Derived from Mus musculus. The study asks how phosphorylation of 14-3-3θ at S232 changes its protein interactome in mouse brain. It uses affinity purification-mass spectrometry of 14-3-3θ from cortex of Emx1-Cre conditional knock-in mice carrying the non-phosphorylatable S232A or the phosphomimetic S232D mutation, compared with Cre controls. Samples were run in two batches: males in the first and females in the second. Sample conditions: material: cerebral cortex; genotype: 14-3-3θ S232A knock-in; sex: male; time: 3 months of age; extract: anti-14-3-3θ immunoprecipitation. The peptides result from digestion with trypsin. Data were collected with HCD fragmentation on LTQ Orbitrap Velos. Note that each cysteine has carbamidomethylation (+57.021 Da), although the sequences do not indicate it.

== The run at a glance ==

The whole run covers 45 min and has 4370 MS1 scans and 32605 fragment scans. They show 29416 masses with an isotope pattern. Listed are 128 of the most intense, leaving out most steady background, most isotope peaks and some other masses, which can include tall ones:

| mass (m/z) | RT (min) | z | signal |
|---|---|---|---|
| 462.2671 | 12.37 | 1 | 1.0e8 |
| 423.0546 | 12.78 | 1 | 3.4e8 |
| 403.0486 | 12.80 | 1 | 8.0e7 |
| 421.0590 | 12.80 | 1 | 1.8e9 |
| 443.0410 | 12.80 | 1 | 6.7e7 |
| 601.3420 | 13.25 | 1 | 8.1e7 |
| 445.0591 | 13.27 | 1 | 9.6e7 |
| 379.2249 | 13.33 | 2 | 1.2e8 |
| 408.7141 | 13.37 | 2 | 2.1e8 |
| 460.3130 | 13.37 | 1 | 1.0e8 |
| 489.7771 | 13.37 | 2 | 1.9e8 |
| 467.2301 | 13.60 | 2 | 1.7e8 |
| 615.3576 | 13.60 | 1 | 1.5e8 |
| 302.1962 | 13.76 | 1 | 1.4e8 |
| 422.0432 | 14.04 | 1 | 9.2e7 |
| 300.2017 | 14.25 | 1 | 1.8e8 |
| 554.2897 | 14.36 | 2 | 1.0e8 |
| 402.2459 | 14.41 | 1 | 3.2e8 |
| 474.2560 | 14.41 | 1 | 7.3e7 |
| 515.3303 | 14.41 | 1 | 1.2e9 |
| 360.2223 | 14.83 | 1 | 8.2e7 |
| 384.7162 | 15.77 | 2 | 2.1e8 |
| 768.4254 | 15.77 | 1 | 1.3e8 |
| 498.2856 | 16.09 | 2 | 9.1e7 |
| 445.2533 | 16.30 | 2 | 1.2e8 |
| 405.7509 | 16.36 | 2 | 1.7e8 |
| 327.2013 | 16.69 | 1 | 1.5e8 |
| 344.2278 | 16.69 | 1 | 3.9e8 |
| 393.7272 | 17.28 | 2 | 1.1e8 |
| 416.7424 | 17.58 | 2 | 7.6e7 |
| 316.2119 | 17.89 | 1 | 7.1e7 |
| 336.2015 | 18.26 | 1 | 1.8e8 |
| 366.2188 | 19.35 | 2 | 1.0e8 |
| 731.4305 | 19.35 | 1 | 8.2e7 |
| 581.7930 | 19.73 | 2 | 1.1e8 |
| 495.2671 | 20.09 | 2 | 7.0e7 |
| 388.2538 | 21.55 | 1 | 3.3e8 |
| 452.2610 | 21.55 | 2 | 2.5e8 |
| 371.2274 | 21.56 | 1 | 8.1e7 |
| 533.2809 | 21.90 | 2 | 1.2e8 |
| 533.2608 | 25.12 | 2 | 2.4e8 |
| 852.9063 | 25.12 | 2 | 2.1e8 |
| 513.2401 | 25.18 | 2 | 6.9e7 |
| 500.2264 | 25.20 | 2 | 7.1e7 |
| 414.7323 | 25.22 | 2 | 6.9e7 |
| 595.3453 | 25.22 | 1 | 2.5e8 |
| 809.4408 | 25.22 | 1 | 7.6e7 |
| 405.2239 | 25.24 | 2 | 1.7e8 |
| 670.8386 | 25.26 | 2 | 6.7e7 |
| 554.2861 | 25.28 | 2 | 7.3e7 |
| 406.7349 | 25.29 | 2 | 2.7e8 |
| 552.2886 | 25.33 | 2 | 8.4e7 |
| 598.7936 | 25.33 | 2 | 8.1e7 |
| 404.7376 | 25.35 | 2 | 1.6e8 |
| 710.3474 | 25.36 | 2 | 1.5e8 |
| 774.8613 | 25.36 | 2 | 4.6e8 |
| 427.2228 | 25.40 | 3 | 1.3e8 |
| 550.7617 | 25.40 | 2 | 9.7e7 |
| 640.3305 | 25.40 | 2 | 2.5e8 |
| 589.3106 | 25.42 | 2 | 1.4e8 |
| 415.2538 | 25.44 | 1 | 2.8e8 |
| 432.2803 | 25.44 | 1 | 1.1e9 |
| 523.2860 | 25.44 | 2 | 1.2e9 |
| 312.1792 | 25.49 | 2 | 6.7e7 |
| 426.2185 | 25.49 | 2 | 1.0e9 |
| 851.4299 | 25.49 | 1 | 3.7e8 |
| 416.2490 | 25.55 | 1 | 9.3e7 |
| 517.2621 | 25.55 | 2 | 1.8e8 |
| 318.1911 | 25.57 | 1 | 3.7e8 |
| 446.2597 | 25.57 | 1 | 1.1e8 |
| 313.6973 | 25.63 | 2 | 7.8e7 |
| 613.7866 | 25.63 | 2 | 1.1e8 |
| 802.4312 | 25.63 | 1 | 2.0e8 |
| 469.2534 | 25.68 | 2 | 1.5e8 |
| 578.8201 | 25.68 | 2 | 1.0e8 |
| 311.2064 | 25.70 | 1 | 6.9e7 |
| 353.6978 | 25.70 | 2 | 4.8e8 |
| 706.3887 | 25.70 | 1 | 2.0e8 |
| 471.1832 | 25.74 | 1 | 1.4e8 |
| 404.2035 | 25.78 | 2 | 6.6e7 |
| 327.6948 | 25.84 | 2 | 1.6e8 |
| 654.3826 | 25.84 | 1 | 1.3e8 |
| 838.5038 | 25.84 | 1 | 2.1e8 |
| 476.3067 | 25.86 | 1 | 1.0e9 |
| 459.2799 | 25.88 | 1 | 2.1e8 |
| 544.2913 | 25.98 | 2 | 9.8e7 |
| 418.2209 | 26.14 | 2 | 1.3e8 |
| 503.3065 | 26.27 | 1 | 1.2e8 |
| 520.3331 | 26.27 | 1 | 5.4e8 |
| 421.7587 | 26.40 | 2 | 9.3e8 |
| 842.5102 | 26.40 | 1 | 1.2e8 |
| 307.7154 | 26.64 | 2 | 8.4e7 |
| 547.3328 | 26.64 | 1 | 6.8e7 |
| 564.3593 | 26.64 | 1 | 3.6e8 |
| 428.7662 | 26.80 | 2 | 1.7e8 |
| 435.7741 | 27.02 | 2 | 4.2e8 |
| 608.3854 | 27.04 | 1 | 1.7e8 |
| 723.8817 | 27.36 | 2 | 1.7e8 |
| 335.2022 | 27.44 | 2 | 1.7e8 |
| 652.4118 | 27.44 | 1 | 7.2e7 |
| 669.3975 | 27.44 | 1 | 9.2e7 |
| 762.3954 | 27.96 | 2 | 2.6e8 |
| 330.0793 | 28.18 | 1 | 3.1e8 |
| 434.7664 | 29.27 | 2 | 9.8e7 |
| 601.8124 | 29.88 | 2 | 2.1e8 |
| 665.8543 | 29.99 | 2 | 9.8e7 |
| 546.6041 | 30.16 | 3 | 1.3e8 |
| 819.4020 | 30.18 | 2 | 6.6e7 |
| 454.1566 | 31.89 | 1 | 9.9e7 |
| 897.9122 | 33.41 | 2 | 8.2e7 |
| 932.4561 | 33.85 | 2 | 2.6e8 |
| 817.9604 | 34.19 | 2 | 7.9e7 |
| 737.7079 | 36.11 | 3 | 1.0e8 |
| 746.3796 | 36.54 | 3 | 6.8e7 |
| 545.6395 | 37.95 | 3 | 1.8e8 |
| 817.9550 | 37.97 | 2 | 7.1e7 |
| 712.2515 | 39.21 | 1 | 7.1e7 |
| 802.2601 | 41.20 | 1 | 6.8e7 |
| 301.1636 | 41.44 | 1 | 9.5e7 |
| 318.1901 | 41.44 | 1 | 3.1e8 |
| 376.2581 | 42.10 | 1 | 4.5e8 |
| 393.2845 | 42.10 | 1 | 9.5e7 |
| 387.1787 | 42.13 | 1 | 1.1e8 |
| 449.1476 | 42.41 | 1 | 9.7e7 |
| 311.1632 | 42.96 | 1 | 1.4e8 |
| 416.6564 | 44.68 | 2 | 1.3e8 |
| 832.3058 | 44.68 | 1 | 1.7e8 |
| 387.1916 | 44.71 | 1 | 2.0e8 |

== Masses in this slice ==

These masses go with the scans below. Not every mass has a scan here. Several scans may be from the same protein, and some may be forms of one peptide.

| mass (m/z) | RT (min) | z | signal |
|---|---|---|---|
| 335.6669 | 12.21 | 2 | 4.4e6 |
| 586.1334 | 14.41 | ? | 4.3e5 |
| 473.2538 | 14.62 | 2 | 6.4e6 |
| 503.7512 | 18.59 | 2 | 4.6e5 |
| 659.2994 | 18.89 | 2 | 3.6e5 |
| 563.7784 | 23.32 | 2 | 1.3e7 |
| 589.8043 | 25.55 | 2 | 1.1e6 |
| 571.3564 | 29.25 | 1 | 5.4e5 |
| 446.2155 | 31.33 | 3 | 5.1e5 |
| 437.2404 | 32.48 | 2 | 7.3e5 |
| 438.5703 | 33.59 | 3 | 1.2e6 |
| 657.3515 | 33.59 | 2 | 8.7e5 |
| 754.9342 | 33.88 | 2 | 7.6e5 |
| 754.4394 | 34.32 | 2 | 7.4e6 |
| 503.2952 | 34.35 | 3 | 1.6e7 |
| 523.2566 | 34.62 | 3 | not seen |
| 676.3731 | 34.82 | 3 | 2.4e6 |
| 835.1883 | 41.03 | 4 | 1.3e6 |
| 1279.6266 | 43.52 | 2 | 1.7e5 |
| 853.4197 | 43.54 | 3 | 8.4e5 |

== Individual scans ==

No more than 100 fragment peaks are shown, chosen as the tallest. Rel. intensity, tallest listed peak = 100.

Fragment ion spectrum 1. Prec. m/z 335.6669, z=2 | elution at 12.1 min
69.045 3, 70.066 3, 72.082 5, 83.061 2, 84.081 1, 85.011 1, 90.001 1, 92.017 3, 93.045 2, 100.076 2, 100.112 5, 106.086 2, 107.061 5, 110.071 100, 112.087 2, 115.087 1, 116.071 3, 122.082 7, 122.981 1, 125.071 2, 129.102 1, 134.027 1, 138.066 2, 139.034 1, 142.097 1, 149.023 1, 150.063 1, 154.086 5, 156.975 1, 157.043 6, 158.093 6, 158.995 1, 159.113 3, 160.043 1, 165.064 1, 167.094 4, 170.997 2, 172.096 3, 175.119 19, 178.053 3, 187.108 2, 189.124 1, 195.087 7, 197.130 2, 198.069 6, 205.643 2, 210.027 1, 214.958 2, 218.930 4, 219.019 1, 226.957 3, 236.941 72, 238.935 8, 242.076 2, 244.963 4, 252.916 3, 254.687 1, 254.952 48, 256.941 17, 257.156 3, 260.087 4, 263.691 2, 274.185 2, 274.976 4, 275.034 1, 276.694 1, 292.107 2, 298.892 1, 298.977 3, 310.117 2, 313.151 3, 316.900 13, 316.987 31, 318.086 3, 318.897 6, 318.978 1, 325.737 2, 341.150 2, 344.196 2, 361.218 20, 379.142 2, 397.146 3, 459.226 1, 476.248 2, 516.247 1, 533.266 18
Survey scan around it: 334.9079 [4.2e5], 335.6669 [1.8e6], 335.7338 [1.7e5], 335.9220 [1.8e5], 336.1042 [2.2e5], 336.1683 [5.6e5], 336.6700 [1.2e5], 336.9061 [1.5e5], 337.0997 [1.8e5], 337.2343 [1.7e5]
Suggested sequence: unidentified

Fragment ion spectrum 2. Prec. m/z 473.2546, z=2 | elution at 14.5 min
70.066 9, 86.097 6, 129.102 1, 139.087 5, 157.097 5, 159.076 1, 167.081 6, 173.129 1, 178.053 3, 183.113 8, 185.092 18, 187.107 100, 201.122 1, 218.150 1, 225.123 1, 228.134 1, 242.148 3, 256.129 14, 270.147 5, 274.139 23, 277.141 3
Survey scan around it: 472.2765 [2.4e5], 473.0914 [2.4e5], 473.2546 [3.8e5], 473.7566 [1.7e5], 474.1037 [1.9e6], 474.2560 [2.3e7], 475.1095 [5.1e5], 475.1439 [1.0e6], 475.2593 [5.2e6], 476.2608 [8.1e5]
Suggested sequence: not identified

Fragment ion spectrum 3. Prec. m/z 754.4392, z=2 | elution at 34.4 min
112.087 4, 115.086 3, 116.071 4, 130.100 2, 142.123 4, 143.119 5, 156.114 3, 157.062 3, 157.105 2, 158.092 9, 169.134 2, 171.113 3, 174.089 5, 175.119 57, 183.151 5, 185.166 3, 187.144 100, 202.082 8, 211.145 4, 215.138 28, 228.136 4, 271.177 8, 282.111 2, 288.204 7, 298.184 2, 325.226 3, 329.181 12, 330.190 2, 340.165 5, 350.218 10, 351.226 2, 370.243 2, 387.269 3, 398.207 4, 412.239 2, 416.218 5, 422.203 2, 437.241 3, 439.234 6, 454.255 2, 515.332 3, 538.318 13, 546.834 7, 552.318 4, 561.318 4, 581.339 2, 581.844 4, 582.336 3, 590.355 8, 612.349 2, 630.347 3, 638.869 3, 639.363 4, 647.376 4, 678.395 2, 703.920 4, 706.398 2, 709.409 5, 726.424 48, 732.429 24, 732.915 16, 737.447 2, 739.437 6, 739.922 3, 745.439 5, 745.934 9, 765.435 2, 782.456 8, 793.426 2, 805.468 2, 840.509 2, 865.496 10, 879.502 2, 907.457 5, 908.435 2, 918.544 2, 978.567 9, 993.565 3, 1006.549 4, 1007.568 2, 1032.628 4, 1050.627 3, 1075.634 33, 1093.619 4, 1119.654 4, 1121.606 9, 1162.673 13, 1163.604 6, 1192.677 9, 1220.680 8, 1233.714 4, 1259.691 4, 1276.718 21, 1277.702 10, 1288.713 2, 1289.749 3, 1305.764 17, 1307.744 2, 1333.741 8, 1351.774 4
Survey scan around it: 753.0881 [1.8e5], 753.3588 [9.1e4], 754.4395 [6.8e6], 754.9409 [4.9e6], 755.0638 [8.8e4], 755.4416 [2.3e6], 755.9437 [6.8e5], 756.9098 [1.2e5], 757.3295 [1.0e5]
Suggested sequence: TINSPLRPNQVIR, very high
Source protein: Complement C1q subcomponent subunit B (C1qb, P14106)
Peak identities:
mz,ion
175.119,y1
288.204,y2
387.269,y3
515.332,y4
726.424,y6
546.834,y9²⁺
590.355,y10²⁺
647.376,y11²⁺
703.920,y12²⁺
215.138,b2
329.181,b3
416.218,b4
782.456,b7
879.502,b8
993.565,b9
1121.606,b10
561.318,b10²⁺
1220.680,b11
1333.741,b12
158.092,y1-NH3
271.177,y2-NH3
370.243,y3-NH3
612.349,y5-NH3
709.409,y6-NH3
865.496,y7-NH3
978.567,y8-NH3
1075.634,y9-NH3
538.318,y9-NH3²⁺
1162.673,y10-NH3
581.339,y10-H2O²⁺
581.844,y10-NH3²⁺
1276.718,y11-NH3
638.869,y11-NH3²⁺
398.207,b4-H2O
765.435,b7-NH3
187.144,a2
1093.619,a10
1192.677,a11
1305.764,a12
745.439,precursor-H2O²⁺
745.934,precursor-NH3²⁺
174.089,NS-CO internal
183.151,PL-CO internal
202.082,NS internal
211.145,PL internal
228.136,IN internal
340.165,PNQ internal
439.234,PNQV internal
552.318,PNQVI internal
706.398,PLRPNQ internal
112.087,immonium R-NH3

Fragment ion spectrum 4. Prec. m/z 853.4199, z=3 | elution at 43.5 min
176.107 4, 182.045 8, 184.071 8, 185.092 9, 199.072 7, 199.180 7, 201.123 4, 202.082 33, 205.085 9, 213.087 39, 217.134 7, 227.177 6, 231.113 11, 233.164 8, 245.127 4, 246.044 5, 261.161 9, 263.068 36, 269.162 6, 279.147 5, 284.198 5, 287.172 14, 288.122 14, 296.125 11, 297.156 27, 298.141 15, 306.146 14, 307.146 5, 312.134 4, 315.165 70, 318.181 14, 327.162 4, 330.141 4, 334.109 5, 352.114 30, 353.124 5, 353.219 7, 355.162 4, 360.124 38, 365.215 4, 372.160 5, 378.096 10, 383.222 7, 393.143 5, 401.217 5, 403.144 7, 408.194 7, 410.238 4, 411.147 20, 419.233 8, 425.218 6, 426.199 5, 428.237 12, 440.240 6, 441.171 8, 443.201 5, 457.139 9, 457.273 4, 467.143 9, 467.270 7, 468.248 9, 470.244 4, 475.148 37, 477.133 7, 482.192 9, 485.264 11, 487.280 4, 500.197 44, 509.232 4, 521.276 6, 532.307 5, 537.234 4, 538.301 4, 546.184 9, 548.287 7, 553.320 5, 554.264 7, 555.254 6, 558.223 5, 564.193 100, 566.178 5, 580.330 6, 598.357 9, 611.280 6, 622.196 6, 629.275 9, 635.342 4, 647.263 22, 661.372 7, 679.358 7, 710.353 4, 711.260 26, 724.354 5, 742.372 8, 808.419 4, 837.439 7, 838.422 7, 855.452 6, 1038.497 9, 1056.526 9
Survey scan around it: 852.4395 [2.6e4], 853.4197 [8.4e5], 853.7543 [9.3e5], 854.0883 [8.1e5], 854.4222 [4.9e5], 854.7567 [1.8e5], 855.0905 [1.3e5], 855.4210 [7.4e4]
Suggested sequence: NSLLGIEGANSIFTGFLLFPDM(ox)DA, high
Source protein: Complement C1q subcomponent subunit B (C1qb, P14106)
Peak identities:
mz,ion
205.085,y2
352.114,y3
467.143,y4
564.193,y5
711.260,y6
202.082,b2
315.165,b3
485.264,b5
598.357,b6
855.452,b9
1056.526,b11
334.109,y3-H2O
403.144,y4-CH4SO
500.197,y5-CH4SO
546.184,y5-H2O
647.263,y6-CH4SO
184.071,b2-H2O
297.156,b3-H2O
298.141,b3-NH3
410.238,b4-H2O
468.248,b5-NH3
837.439,b9-H2O
838.422,b9-NH3
287.172,a3
457.273,a5
318.181,GFL internal
330.141,GANS internal
360.124,PDM(ox) internal
378.096,DM(ox)D internal
475.148,PDM(ox)D internal

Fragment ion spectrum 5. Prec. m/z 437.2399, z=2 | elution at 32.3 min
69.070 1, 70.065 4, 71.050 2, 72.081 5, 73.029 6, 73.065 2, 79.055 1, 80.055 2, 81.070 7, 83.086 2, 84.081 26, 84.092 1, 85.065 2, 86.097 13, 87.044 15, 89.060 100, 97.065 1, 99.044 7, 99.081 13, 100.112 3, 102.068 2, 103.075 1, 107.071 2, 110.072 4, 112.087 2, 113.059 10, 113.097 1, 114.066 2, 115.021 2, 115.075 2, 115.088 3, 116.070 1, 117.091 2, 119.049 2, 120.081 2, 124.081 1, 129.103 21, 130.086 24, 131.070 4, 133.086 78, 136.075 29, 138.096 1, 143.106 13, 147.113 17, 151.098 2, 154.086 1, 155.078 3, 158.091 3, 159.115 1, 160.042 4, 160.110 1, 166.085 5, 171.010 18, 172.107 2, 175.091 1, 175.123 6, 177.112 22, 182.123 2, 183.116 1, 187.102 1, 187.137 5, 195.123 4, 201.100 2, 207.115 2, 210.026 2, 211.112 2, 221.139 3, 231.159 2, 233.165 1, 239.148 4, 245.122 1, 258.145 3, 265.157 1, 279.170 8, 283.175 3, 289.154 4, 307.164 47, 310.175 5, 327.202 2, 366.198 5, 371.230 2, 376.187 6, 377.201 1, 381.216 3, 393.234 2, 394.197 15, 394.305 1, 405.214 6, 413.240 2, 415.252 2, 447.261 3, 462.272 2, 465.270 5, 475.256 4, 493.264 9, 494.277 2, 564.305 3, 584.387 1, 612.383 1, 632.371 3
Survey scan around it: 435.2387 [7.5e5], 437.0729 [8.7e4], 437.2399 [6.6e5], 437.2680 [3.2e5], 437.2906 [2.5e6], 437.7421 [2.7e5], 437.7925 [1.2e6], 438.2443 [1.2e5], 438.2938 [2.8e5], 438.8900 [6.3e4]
Suggested sequence: no peptide assigned

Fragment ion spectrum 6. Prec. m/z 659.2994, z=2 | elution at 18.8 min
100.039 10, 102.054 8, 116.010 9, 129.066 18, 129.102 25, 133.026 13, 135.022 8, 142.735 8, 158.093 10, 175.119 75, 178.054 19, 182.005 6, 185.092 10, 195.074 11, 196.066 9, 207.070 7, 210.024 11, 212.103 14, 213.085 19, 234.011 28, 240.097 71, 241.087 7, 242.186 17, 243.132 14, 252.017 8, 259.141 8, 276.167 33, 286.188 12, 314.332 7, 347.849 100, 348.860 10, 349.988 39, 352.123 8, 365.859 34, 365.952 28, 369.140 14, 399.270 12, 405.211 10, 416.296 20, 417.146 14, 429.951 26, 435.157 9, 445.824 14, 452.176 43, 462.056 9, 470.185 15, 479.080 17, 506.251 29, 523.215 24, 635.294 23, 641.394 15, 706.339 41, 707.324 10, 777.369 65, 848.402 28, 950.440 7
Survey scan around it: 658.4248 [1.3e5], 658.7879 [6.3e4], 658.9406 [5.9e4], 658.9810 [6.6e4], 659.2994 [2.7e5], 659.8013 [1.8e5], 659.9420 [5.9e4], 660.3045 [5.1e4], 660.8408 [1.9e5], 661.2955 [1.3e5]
Suggested sequence: (pyro)-QQETAAAETETR, very high
Source protein: Neurosecretory protein VGF (Vgf, Q0VGU4)
Peak identities:
mz,ion
175.119,y1
276.167,y2
405.211,y3
506.251,y4
635.294,y5
706.339,y6
777.369,y7
848.402,y8
240.097,b2
369.140,b3
470.185,b4
158.093,y1-NH3
259.141,y2-NH3
452.176,b4-H2O
523.215,b5-H2O
212.103,a2
102.054,immonium E

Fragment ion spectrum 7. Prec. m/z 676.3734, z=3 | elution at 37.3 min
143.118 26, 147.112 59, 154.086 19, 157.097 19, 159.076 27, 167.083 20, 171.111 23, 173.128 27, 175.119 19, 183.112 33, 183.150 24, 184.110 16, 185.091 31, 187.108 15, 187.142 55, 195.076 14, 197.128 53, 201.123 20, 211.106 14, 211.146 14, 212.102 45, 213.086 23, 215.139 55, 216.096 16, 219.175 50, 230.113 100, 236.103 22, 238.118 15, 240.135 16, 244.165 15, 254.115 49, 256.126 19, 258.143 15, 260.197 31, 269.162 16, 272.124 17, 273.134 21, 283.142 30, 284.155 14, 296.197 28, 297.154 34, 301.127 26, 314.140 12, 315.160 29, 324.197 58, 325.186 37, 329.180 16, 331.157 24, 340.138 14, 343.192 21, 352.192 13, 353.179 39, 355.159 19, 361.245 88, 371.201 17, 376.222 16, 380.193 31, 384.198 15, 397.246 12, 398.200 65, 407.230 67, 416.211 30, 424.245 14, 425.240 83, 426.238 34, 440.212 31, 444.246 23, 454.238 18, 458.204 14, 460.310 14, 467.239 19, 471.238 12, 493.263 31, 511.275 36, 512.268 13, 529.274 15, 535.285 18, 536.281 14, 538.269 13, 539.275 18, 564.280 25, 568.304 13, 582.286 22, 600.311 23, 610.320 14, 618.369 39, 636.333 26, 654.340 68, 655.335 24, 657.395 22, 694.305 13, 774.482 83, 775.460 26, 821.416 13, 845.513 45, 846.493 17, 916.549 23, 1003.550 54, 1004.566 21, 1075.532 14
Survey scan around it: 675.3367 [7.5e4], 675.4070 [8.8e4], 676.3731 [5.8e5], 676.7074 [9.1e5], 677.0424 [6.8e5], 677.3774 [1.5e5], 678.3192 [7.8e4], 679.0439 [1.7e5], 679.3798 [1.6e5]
Suggested sequence: none found

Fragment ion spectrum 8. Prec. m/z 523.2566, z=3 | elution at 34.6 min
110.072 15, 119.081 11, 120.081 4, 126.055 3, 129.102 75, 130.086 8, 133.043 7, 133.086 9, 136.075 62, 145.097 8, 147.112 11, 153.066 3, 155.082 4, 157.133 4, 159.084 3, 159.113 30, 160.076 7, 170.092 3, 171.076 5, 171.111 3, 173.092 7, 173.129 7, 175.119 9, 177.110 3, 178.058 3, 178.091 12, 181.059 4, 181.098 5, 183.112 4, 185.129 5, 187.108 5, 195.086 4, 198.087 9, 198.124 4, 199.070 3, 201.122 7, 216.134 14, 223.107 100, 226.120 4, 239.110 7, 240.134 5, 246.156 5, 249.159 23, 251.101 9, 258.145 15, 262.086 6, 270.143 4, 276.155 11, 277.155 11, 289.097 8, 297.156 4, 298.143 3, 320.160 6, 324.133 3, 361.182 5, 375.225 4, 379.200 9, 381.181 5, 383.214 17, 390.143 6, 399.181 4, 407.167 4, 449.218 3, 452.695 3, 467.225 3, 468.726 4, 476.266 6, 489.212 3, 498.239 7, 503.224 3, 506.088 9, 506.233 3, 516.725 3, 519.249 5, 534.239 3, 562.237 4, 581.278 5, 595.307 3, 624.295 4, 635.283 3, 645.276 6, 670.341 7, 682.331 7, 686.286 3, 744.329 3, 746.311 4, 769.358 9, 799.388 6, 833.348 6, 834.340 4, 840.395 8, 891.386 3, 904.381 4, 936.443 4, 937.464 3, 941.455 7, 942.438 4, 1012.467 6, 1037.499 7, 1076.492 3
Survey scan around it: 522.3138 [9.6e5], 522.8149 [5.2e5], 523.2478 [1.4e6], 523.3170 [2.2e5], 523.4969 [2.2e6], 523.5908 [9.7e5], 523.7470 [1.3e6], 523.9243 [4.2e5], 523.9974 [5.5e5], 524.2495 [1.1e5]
Suggested sequence: SKYLATASTM(ox)DHAR, very high
Source protein: Myelin basic protein (Mbp, P04370)
Peak identities:
mz,ion
175.119,y1
246.156,y2
383.214,y3
498.239,y4
645.276,y5
746.311,y6
833.348,y7
904.381,y8
452.695,y8²⁺
503.224,y9²⁺
1076.492,y10
216.134,b2
379.200,b3
581.278,y5-CH4SO
769.358,y7-CH4SO
840.395,y8-CH4SO
198.124,b2-H2O
361.182,b3-H2O
181.098,b3-H2O²⁺
110.072,immonium H
136.075,immonium Y

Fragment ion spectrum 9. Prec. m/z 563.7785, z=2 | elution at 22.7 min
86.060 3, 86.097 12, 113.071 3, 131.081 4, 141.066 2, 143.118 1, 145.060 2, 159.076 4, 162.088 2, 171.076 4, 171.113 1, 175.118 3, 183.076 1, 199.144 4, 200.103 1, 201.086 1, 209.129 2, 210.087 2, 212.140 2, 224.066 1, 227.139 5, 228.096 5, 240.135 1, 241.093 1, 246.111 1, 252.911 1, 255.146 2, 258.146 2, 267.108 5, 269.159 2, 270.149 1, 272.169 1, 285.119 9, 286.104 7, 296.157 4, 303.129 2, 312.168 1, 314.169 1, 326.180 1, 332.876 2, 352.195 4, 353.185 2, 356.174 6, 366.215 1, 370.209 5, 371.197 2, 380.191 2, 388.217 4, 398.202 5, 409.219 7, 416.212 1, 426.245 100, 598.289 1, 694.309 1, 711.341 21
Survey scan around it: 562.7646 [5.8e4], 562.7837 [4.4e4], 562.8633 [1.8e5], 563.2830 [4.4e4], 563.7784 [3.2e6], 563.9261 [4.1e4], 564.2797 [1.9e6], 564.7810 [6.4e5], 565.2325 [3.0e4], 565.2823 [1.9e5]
Suggested sequence: GTSGLP(ox)GDPGPR, high
Source protein: Complement C1q subcomponent subunit C (C1qc, Q02105)
Peak identities:
mz,ion
175.118,y1
272.169,y2
426.245,y4
598.289,y6
711.341,y7
356.174,y7²⁺
159.076,b2
246.111,b3
303.129,b4
416.212,b5
255.146,y2-NH3
312.168,y3-NH3
409.219,y4-NH3
694.309,y7-NH3
141.066,b2-H2O
228.096,b3-H2O
285.119,b4-H2O
398.202,b5-H2O
131.081,a2
388.217,a5
143.118,GL-CO internal
145.060,SG internal
171.076,P(ox)G internal
171.113,GL internal
199.144,LP(ox)-CO internal
227.139,LP(ox) internal
240.135,SGL-H2O internal
258.146,SGL internal
286.104,P(ox)GD internal
86.097,immonium L/I

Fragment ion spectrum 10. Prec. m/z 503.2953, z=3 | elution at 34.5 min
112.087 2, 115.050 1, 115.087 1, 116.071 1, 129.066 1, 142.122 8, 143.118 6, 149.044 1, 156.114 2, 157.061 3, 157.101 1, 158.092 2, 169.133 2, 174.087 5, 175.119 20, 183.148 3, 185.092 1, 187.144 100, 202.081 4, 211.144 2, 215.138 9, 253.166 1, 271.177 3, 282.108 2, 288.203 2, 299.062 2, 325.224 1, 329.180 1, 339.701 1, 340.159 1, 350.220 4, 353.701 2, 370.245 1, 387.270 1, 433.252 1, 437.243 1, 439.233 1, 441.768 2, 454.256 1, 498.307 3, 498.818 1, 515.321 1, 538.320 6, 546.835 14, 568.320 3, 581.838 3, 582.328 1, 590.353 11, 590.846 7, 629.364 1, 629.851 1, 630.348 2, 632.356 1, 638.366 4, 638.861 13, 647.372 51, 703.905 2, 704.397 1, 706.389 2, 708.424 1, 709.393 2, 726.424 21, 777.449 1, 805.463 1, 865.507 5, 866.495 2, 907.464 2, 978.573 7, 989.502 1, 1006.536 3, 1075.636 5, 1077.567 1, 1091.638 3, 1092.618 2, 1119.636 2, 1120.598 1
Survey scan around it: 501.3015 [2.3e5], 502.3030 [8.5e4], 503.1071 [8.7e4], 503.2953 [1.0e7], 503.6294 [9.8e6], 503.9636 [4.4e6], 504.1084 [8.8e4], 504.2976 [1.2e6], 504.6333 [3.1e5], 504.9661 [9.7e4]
Same neutral mass as scan 3, at another charge and at about the same time. Shared peaks include scan 3's y2, y3, y4, y6, y9²⁺, y10²⁺, y11²⁺ and y12²⁺.
Suggested sequence: TINSPLRPNQVIR, very high
Source protein: Complement C1q subcomponent subunit B (C1qb, P14106)
Peak identities:
mz,ion
175.119,y1
288.203,y2
387.270,y3
515.321,y4
629.364,y5
726.424,y6
441.768,y7²⁺
498.307,y8²⁺
546.835,y9²⁺
590.353,y10²⁺
647.372,y11²⁺
703.905,y12²⁺
215.138,b2
329.180,b3
158.092,y1-NH3
271.177,y2-NH3
370.245,y3-NH3
709.393,y6-NH3
865.507,y7-NH3
433.252,y7-NH3²⁺
978.573,y8-NH3
1075.636,y9-NH3
538.320,y9-NH3²⁺
581.838,y10-NH3²⁺
638.366,y11-H2O²⁺
638.861,y11-NH3²⁺
187.144,a2
174.087,NS-CO internal
183.148,PL-CO internal
185.092,SP internal
202.081,NS internal
211.144,PL internal
340.159,PNQ internal
112.087,immonium R-NH3

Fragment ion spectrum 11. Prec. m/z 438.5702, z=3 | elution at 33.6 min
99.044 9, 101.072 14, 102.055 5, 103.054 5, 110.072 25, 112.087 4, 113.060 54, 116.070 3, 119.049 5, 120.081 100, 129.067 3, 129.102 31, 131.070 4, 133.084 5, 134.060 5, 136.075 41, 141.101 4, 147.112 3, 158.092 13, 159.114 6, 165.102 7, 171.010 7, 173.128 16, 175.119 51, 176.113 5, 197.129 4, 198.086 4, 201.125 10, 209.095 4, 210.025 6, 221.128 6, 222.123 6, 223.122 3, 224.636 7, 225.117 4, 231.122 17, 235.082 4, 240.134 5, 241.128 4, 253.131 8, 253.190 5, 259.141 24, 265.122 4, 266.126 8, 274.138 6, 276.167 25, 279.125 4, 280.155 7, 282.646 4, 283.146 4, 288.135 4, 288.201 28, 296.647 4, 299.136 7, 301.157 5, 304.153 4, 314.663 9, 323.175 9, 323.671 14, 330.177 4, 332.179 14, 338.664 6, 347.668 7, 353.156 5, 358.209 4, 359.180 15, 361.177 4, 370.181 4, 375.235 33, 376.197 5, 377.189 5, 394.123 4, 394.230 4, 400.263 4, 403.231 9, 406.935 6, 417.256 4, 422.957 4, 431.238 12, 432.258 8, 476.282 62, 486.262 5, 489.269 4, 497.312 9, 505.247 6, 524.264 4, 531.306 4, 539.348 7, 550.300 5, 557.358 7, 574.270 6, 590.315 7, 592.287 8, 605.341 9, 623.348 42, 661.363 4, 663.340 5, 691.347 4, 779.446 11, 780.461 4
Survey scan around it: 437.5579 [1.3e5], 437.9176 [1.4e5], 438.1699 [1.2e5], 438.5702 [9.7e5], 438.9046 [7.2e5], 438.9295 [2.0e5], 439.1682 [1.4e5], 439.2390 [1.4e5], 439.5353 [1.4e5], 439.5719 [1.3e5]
Suggested sequence: (pyro)-QKHQSVFTVTR, very high
Source protein: Complement C1q subcomponent subunit C (C1qc, Q02105)
Peak identities:
mz,ion
175.119,y1
276.167,y2
375.235,y3
476.282,y4
623.348,y5
240.134,b2
377.189,b3
505.247,b4
253.131,b4²⁺
592.287,b5
296.647,b5²⁺
691.347,b6
158.092,y1-NH3
259.141,y2-NH3
358.209,y3-NH3
605.341,y5-H2O
222.123,b2-H2O
359.180,b3-H2O
574.270,b5-H2O
288.135,b5-NH3²⁺
173.128,TV-CO internal
201.125,TV internal
266.126,HQ internal
353.156,HQS internal
101.072,immonium Q
110.072,immonium H
112.087,immonium R-NH3
120.081,immonium F

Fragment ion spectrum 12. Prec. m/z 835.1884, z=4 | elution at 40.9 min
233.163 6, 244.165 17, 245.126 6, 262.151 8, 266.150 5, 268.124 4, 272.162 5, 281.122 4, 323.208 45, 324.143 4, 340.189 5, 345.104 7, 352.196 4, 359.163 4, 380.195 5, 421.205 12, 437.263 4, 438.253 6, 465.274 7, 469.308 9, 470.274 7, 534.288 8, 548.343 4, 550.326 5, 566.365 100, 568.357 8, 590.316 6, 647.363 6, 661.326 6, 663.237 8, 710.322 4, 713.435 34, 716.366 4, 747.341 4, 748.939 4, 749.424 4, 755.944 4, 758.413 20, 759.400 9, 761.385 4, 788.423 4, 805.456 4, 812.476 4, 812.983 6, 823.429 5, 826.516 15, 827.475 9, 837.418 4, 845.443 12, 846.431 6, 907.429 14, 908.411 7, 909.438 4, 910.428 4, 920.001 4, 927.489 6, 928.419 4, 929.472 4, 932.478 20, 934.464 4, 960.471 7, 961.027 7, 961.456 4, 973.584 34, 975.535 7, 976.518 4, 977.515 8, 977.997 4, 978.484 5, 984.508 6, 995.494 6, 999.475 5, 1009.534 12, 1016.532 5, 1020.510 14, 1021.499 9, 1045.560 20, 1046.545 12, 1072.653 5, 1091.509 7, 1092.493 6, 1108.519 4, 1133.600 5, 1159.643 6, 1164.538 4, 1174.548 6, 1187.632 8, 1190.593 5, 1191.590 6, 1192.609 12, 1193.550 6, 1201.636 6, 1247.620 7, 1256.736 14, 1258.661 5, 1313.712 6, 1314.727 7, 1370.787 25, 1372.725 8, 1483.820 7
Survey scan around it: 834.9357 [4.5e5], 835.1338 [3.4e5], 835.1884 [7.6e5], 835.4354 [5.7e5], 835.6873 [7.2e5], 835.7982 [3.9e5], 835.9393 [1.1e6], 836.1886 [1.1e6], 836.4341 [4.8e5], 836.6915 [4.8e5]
Suggested sequence: no confident match

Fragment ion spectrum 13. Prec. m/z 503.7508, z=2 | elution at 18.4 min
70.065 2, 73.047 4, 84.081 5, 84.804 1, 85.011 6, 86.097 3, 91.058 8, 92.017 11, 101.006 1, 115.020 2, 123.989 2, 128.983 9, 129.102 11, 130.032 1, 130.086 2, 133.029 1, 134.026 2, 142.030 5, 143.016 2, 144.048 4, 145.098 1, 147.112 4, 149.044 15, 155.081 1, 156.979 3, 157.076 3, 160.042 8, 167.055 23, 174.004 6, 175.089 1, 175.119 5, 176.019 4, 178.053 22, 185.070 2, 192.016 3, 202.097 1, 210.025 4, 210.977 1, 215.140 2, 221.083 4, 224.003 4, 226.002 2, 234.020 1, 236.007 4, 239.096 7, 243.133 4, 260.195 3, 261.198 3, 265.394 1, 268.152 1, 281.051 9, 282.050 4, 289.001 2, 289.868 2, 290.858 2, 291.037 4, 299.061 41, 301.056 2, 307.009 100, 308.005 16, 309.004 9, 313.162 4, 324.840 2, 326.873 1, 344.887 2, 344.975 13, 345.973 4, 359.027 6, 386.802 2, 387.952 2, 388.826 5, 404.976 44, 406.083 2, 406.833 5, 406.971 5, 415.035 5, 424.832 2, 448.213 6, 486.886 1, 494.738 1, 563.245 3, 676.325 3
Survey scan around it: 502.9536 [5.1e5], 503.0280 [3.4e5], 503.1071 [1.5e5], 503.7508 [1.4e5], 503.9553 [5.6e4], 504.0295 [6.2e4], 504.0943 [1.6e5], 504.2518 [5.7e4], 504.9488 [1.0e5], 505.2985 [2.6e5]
Suggested sequence: no reliable match

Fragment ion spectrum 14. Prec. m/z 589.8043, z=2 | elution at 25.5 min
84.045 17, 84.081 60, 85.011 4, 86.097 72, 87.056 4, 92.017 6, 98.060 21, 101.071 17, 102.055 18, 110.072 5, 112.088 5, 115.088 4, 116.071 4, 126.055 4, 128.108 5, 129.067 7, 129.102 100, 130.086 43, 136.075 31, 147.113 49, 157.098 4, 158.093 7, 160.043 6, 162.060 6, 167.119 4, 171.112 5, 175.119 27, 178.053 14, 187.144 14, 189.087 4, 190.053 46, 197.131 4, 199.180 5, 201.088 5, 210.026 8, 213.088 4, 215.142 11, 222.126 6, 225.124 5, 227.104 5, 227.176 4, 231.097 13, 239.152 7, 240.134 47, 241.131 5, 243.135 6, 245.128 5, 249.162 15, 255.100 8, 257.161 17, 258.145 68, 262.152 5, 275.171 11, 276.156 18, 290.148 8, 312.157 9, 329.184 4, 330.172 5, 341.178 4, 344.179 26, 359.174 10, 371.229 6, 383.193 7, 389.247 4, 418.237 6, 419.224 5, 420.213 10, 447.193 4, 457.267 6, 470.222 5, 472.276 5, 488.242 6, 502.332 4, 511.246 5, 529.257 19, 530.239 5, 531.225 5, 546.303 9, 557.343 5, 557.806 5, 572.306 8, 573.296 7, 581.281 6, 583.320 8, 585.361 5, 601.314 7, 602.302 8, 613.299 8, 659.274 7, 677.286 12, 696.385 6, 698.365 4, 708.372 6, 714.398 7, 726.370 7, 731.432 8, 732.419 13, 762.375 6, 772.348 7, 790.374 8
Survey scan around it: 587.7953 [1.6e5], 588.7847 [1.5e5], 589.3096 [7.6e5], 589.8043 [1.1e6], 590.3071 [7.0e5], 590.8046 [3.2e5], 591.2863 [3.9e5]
Suggested sequence: MSDLTELLEK, high
Source protein: Superkiller complex protein 3 (Skic3, F8VPK0)
Peak identities:
mz,ion
147.113,y1
276.156,y2
389.247,y3
502.332,y4
732.419,y6
447.193,b4
677.286,b6
790.374,b7
129.102,y1-H2O
130.086,y1-NH3
258.145,y2-H2O
371.229,y3-H2O
714.398,y6-H2O
530.239,b5-H2O
659.274,b6-H2O
772.348,b7-H2O
762.375,a7
581.281,precursor-NH3²⁺
457.267,LTEL internal
84.045,immonium E-H2O
84.081,immonium K-NH3
86.097,immonium L/I
102.055,immonium E

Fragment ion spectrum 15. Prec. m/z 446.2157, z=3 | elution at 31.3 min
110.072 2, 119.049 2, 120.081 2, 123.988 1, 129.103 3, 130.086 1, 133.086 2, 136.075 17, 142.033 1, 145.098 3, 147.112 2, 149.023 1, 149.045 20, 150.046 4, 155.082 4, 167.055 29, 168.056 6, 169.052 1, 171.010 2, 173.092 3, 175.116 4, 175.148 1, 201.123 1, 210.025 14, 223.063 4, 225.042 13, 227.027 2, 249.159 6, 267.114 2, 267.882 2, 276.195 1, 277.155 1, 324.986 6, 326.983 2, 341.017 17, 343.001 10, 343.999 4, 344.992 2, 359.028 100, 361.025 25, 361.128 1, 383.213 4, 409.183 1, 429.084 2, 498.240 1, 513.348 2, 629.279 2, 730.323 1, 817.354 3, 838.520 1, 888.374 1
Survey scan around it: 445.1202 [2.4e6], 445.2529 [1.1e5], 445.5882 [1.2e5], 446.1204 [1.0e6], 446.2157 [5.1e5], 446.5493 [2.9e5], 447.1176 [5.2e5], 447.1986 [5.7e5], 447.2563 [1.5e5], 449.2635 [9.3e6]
Against scan 8, the neutral mass is about 231.12 Da lighter. Shared peaks include scan 8's y1, y3 and y4.
Suggested sequence: YLATASTMDHAR, high
Source protein: Myelin basic protein (Mbp, P04370)
Peak identities:
mz,ion
175.116,y1
383.213,y3
498.240,y4
629.279,y5
730.323,y6
817.354,y7
409.183,y7²⁺
277.155,b2
249.159,a2
110.072,immonium H
136.075,immonium Y

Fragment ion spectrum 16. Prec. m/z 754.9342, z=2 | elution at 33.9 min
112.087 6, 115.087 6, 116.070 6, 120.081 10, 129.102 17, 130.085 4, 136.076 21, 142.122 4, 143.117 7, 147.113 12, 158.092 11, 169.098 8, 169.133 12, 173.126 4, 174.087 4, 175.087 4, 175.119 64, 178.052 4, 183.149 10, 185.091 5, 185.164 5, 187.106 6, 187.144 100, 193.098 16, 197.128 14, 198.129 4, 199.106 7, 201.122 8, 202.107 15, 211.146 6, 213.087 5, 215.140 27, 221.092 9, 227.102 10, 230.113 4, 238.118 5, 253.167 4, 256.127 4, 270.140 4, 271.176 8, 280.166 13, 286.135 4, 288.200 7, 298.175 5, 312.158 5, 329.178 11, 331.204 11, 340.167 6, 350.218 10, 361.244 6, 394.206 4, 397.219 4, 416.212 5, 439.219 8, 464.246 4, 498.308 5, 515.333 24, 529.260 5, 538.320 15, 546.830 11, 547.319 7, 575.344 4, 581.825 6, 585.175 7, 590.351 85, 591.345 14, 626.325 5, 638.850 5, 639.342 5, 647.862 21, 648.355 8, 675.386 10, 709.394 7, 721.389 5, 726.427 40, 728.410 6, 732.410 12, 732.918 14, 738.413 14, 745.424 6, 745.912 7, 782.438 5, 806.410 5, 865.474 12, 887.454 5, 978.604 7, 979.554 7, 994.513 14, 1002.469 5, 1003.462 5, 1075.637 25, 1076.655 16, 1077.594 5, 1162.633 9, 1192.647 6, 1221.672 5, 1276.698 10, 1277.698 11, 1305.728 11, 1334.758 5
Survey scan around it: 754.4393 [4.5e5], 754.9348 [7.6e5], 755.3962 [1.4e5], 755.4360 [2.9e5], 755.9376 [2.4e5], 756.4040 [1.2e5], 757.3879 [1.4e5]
Compared with scan 10, this peptide measures about 0.99 Da heavier. The peaks in common include scan 10's b2, y1, y2, y4, y6, y8²⁺, y9²⁺ and y10²⁺. Moved by the same mass, divided by the ion's charge: that scan's y11²⁺ to 647.862.
Suggested sequence: TIN(deam)SPLRPNQVIR, high / TINSPLRPN(deam)QVIR, very low
These differ only in where the modification sits.
Source protein: Complement C1q subcomponent subunit B (C1qb, P14106)
Peak identities, assuming the first:
mz,ion
175.119,y1
288.200,y2
515.333,y4
726.427,y6
498.308,y8²⁺
546.830,y9²⁺
590.351,y10²⁺
647.862,y11²⁺
215.140,b2
994.513,b9
1221.672,b11
1334.758,b12
158.092,y1-NH3
271.176,y2-NH3
709.394,y6-NH3
1075.637,y9-NH3
538.320,y9-NH3²⁺
1276.698,y11-H2O
1277.698,y11-NH3
638.850,y11-H2O²⁺
639.342,y11-NH3²⁺
197.128,b2-H2O
312.158,b3-H2O
187.144,a2
745.912,precursor-H2O²⁺
183.149,PL-CO internal
185.091,SP internal
211.146,PL internal
280.166,SPL-H2O internal
298.175,SPL internal
112.087,immonium R-NH3
198.129,b2-H2O M+1

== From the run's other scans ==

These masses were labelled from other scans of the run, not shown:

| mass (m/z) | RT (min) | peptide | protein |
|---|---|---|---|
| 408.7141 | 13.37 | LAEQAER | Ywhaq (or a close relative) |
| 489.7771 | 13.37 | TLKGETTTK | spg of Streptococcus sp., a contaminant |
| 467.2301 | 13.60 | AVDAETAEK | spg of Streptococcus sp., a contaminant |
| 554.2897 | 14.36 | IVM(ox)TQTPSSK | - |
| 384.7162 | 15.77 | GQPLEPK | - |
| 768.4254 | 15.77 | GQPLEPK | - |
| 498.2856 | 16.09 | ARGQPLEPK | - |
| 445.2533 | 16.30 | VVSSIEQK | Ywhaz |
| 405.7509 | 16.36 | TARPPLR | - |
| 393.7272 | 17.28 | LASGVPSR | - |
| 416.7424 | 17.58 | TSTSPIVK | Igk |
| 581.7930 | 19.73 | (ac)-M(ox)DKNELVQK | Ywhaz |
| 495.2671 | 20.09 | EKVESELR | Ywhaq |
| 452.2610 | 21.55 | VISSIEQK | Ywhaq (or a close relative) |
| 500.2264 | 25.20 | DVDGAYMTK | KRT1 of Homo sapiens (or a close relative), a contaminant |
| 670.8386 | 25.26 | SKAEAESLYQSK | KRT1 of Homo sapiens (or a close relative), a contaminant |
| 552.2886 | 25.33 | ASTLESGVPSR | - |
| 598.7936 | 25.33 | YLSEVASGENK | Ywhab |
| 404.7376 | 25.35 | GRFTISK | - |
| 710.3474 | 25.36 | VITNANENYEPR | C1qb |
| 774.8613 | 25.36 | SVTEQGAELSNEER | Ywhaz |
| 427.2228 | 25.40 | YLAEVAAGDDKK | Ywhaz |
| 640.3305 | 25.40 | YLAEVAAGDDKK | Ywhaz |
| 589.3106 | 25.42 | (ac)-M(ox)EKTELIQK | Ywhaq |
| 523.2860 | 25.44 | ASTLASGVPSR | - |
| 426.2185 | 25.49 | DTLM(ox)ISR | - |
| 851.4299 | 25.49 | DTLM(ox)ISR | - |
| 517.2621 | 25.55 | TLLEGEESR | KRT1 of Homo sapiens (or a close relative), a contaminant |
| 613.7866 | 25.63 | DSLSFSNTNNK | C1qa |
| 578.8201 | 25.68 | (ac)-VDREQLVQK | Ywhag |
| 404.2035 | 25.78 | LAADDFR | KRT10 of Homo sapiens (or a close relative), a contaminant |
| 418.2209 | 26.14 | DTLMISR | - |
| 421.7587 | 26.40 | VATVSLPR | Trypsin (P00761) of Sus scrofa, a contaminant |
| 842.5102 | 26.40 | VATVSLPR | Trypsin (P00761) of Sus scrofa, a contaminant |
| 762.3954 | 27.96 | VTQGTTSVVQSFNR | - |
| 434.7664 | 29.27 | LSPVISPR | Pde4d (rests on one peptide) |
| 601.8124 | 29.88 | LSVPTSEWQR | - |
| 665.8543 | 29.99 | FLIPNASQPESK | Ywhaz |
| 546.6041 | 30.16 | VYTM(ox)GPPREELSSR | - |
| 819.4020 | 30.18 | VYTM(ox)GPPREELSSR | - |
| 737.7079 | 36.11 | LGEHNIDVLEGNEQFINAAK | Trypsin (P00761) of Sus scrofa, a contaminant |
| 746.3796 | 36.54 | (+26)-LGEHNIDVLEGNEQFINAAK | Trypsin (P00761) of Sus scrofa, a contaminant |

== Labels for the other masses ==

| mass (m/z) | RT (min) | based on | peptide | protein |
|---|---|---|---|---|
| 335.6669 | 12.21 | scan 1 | unknown | - |
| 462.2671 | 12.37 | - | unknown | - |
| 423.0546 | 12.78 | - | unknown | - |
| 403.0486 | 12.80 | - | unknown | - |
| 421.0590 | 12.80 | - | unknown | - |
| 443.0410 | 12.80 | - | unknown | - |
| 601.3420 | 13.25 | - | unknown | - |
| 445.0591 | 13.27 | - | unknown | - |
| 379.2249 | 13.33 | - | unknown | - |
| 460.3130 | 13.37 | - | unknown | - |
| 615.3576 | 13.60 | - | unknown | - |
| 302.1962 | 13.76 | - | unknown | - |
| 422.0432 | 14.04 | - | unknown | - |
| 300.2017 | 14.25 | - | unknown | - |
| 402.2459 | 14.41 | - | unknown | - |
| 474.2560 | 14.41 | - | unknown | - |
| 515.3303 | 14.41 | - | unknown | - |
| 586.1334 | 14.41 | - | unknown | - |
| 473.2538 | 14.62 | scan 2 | unknown | - |
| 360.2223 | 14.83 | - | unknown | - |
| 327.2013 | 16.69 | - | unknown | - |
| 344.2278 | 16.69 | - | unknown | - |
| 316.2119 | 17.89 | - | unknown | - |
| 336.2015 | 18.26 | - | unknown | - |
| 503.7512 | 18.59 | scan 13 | unknown | - |
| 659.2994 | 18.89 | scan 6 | (pyro)-QQETAAAETETR | Vgf |
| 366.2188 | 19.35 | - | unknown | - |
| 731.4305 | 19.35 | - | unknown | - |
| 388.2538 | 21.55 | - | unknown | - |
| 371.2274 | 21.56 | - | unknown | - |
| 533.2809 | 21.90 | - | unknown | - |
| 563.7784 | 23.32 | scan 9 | GTSGLP(ox)GDPGPR | C1qc |
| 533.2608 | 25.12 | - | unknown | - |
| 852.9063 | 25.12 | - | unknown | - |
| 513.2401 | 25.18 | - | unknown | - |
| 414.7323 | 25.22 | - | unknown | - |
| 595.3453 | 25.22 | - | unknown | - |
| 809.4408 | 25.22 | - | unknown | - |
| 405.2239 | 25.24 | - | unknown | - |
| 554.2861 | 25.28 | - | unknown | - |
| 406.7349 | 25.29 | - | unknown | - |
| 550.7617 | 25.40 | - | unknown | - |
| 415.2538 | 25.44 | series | likely an ethoxylated polymer, one of a series 44.026 Da apart in neutral mass | - |
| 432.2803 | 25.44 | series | likely an ethoxylated polymer, one of a series 44.026 Da apart in neutral mass | - |
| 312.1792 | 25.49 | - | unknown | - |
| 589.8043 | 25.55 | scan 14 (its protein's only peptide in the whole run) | MSDLTELLEK | Skic3 (rests on one peptide) |
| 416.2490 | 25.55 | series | likely an ethoxylated polymer, one of a series 44.026 Da apart in neutral mass | - |
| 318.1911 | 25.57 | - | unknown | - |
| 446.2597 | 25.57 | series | likely an ethoxylated polymer, one of a series 44.026 Da apart in neutral mass | - |
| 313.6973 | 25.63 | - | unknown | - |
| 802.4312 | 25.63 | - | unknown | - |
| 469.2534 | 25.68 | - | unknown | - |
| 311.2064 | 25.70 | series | likely an ethoxylated polymer, one of a series 44.026 Da apart in neutral mass | - |
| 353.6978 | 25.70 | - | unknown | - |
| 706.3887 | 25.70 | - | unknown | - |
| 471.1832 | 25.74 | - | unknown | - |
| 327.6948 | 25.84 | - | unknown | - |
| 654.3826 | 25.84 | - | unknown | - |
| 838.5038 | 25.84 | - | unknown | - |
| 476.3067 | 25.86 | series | likely an ethoxylated polymer, one of a series 44.026 Da apart in neutral mass | - |
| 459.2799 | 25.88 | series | likely an ethoxylated polymer, one of a series 44.026 Da apart in neutral mass | - |
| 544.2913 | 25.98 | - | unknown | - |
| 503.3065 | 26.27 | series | likely an ethoxylated polymer, one of a series 44.026 Da apart in neutral mass | - |
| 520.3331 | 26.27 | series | likely an ethoxylated polymer, one of a series 44.026 Da apart in neutral mass | - |
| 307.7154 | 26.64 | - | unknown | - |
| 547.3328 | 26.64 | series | likely an ethoxylated polymer, one of a series 44.026 Da apart in neutral mass | - |
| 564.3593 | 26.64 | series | likely an ethoxylated polymer, one of a series 44.026 Da apart in neutral mass | - |
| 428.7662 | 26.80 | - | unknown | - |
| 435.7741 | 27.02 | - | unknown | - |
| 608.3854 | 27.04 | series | likely an ethoxylated polymer, one of a series 44.026 Da apart in neutral mass | - |
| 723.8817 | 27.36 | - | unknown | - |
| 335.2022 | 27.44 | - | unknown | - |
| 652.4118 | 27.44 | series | likely an ethoxylated polymer, one of a series 44.026 Da apart in neutral mass | - |
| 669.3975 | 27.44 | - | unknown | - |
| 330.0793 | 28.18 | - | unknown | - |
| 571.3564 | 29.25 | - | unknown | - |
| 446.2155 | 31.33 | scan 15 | YLATASTMDHAR | Mbp |
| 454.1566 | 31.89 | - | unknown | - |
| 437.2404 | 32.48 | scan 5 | unknown | - |
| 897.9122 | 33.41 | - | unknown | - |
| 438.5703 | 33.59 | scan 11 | (pyro)-QKHQSVFTVTR | C1qc |
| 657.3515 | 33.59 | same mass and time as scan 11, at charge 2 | (pyro)-QKHQSVFTVTR | C1qc |
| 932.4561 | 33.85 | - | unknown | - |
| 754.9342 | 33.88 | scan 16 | TIN(deam)SPLRPNQVIR (site uncertain) | C1qb |
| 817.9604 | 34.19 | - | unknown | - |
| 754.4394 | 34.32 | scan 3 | TINSPLRPNQVIR | C1qb |
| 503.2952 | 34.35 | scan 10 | TINSPLRPNQVIR | C1qb |
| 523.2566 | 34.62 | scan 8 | SKYLATASTM(ox)DHAR | Mbp |
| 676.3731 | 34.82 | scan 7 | unknown | - |
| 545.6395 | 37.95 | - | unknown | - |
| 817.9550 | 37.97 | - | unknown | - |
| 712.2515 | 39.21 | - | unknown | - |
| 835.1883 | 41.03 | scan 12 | unknown | - |
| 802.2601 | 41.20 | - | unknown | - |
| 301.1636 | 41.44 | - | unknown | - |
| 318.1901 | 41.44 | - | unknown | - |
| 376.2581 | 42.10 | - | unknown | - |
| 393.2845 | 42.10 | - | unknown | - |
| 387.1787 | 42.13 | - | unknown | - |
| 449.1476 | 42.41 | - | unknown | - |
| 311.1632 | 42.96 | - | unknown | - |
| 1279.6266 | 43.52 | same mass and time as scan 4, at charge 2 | NSLLGIEGANSIFTGFLLFPDM(ox)DA | C1qb |
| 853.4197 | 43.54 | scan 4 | NSLLGIEGANSIFTGFLLFPDM(ox)DA | C1qb |
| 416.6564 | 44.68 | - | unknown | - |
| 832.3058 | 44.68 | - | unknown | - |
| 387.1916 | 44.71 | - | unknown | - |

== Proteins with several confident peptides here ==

- Scans 3, 4, 10 and 16: 2 peptides of Complement C1q subcomponent subunit B (C1qb, P14106). These scans cover residues 127-139 and 230-253 of its 253 residues.
- Scans 8 and 15: 2 peptides of Myelin basic protein (Mbp, P04370). These scans cover residues 144-157 of its 250 residues.
- Scans 9 and 11: 2 peptides of Complement C1q subcomponent subunit C (C1qc, Q02105). These scans cover residues 92-103 and 117-127 of its 246 residues.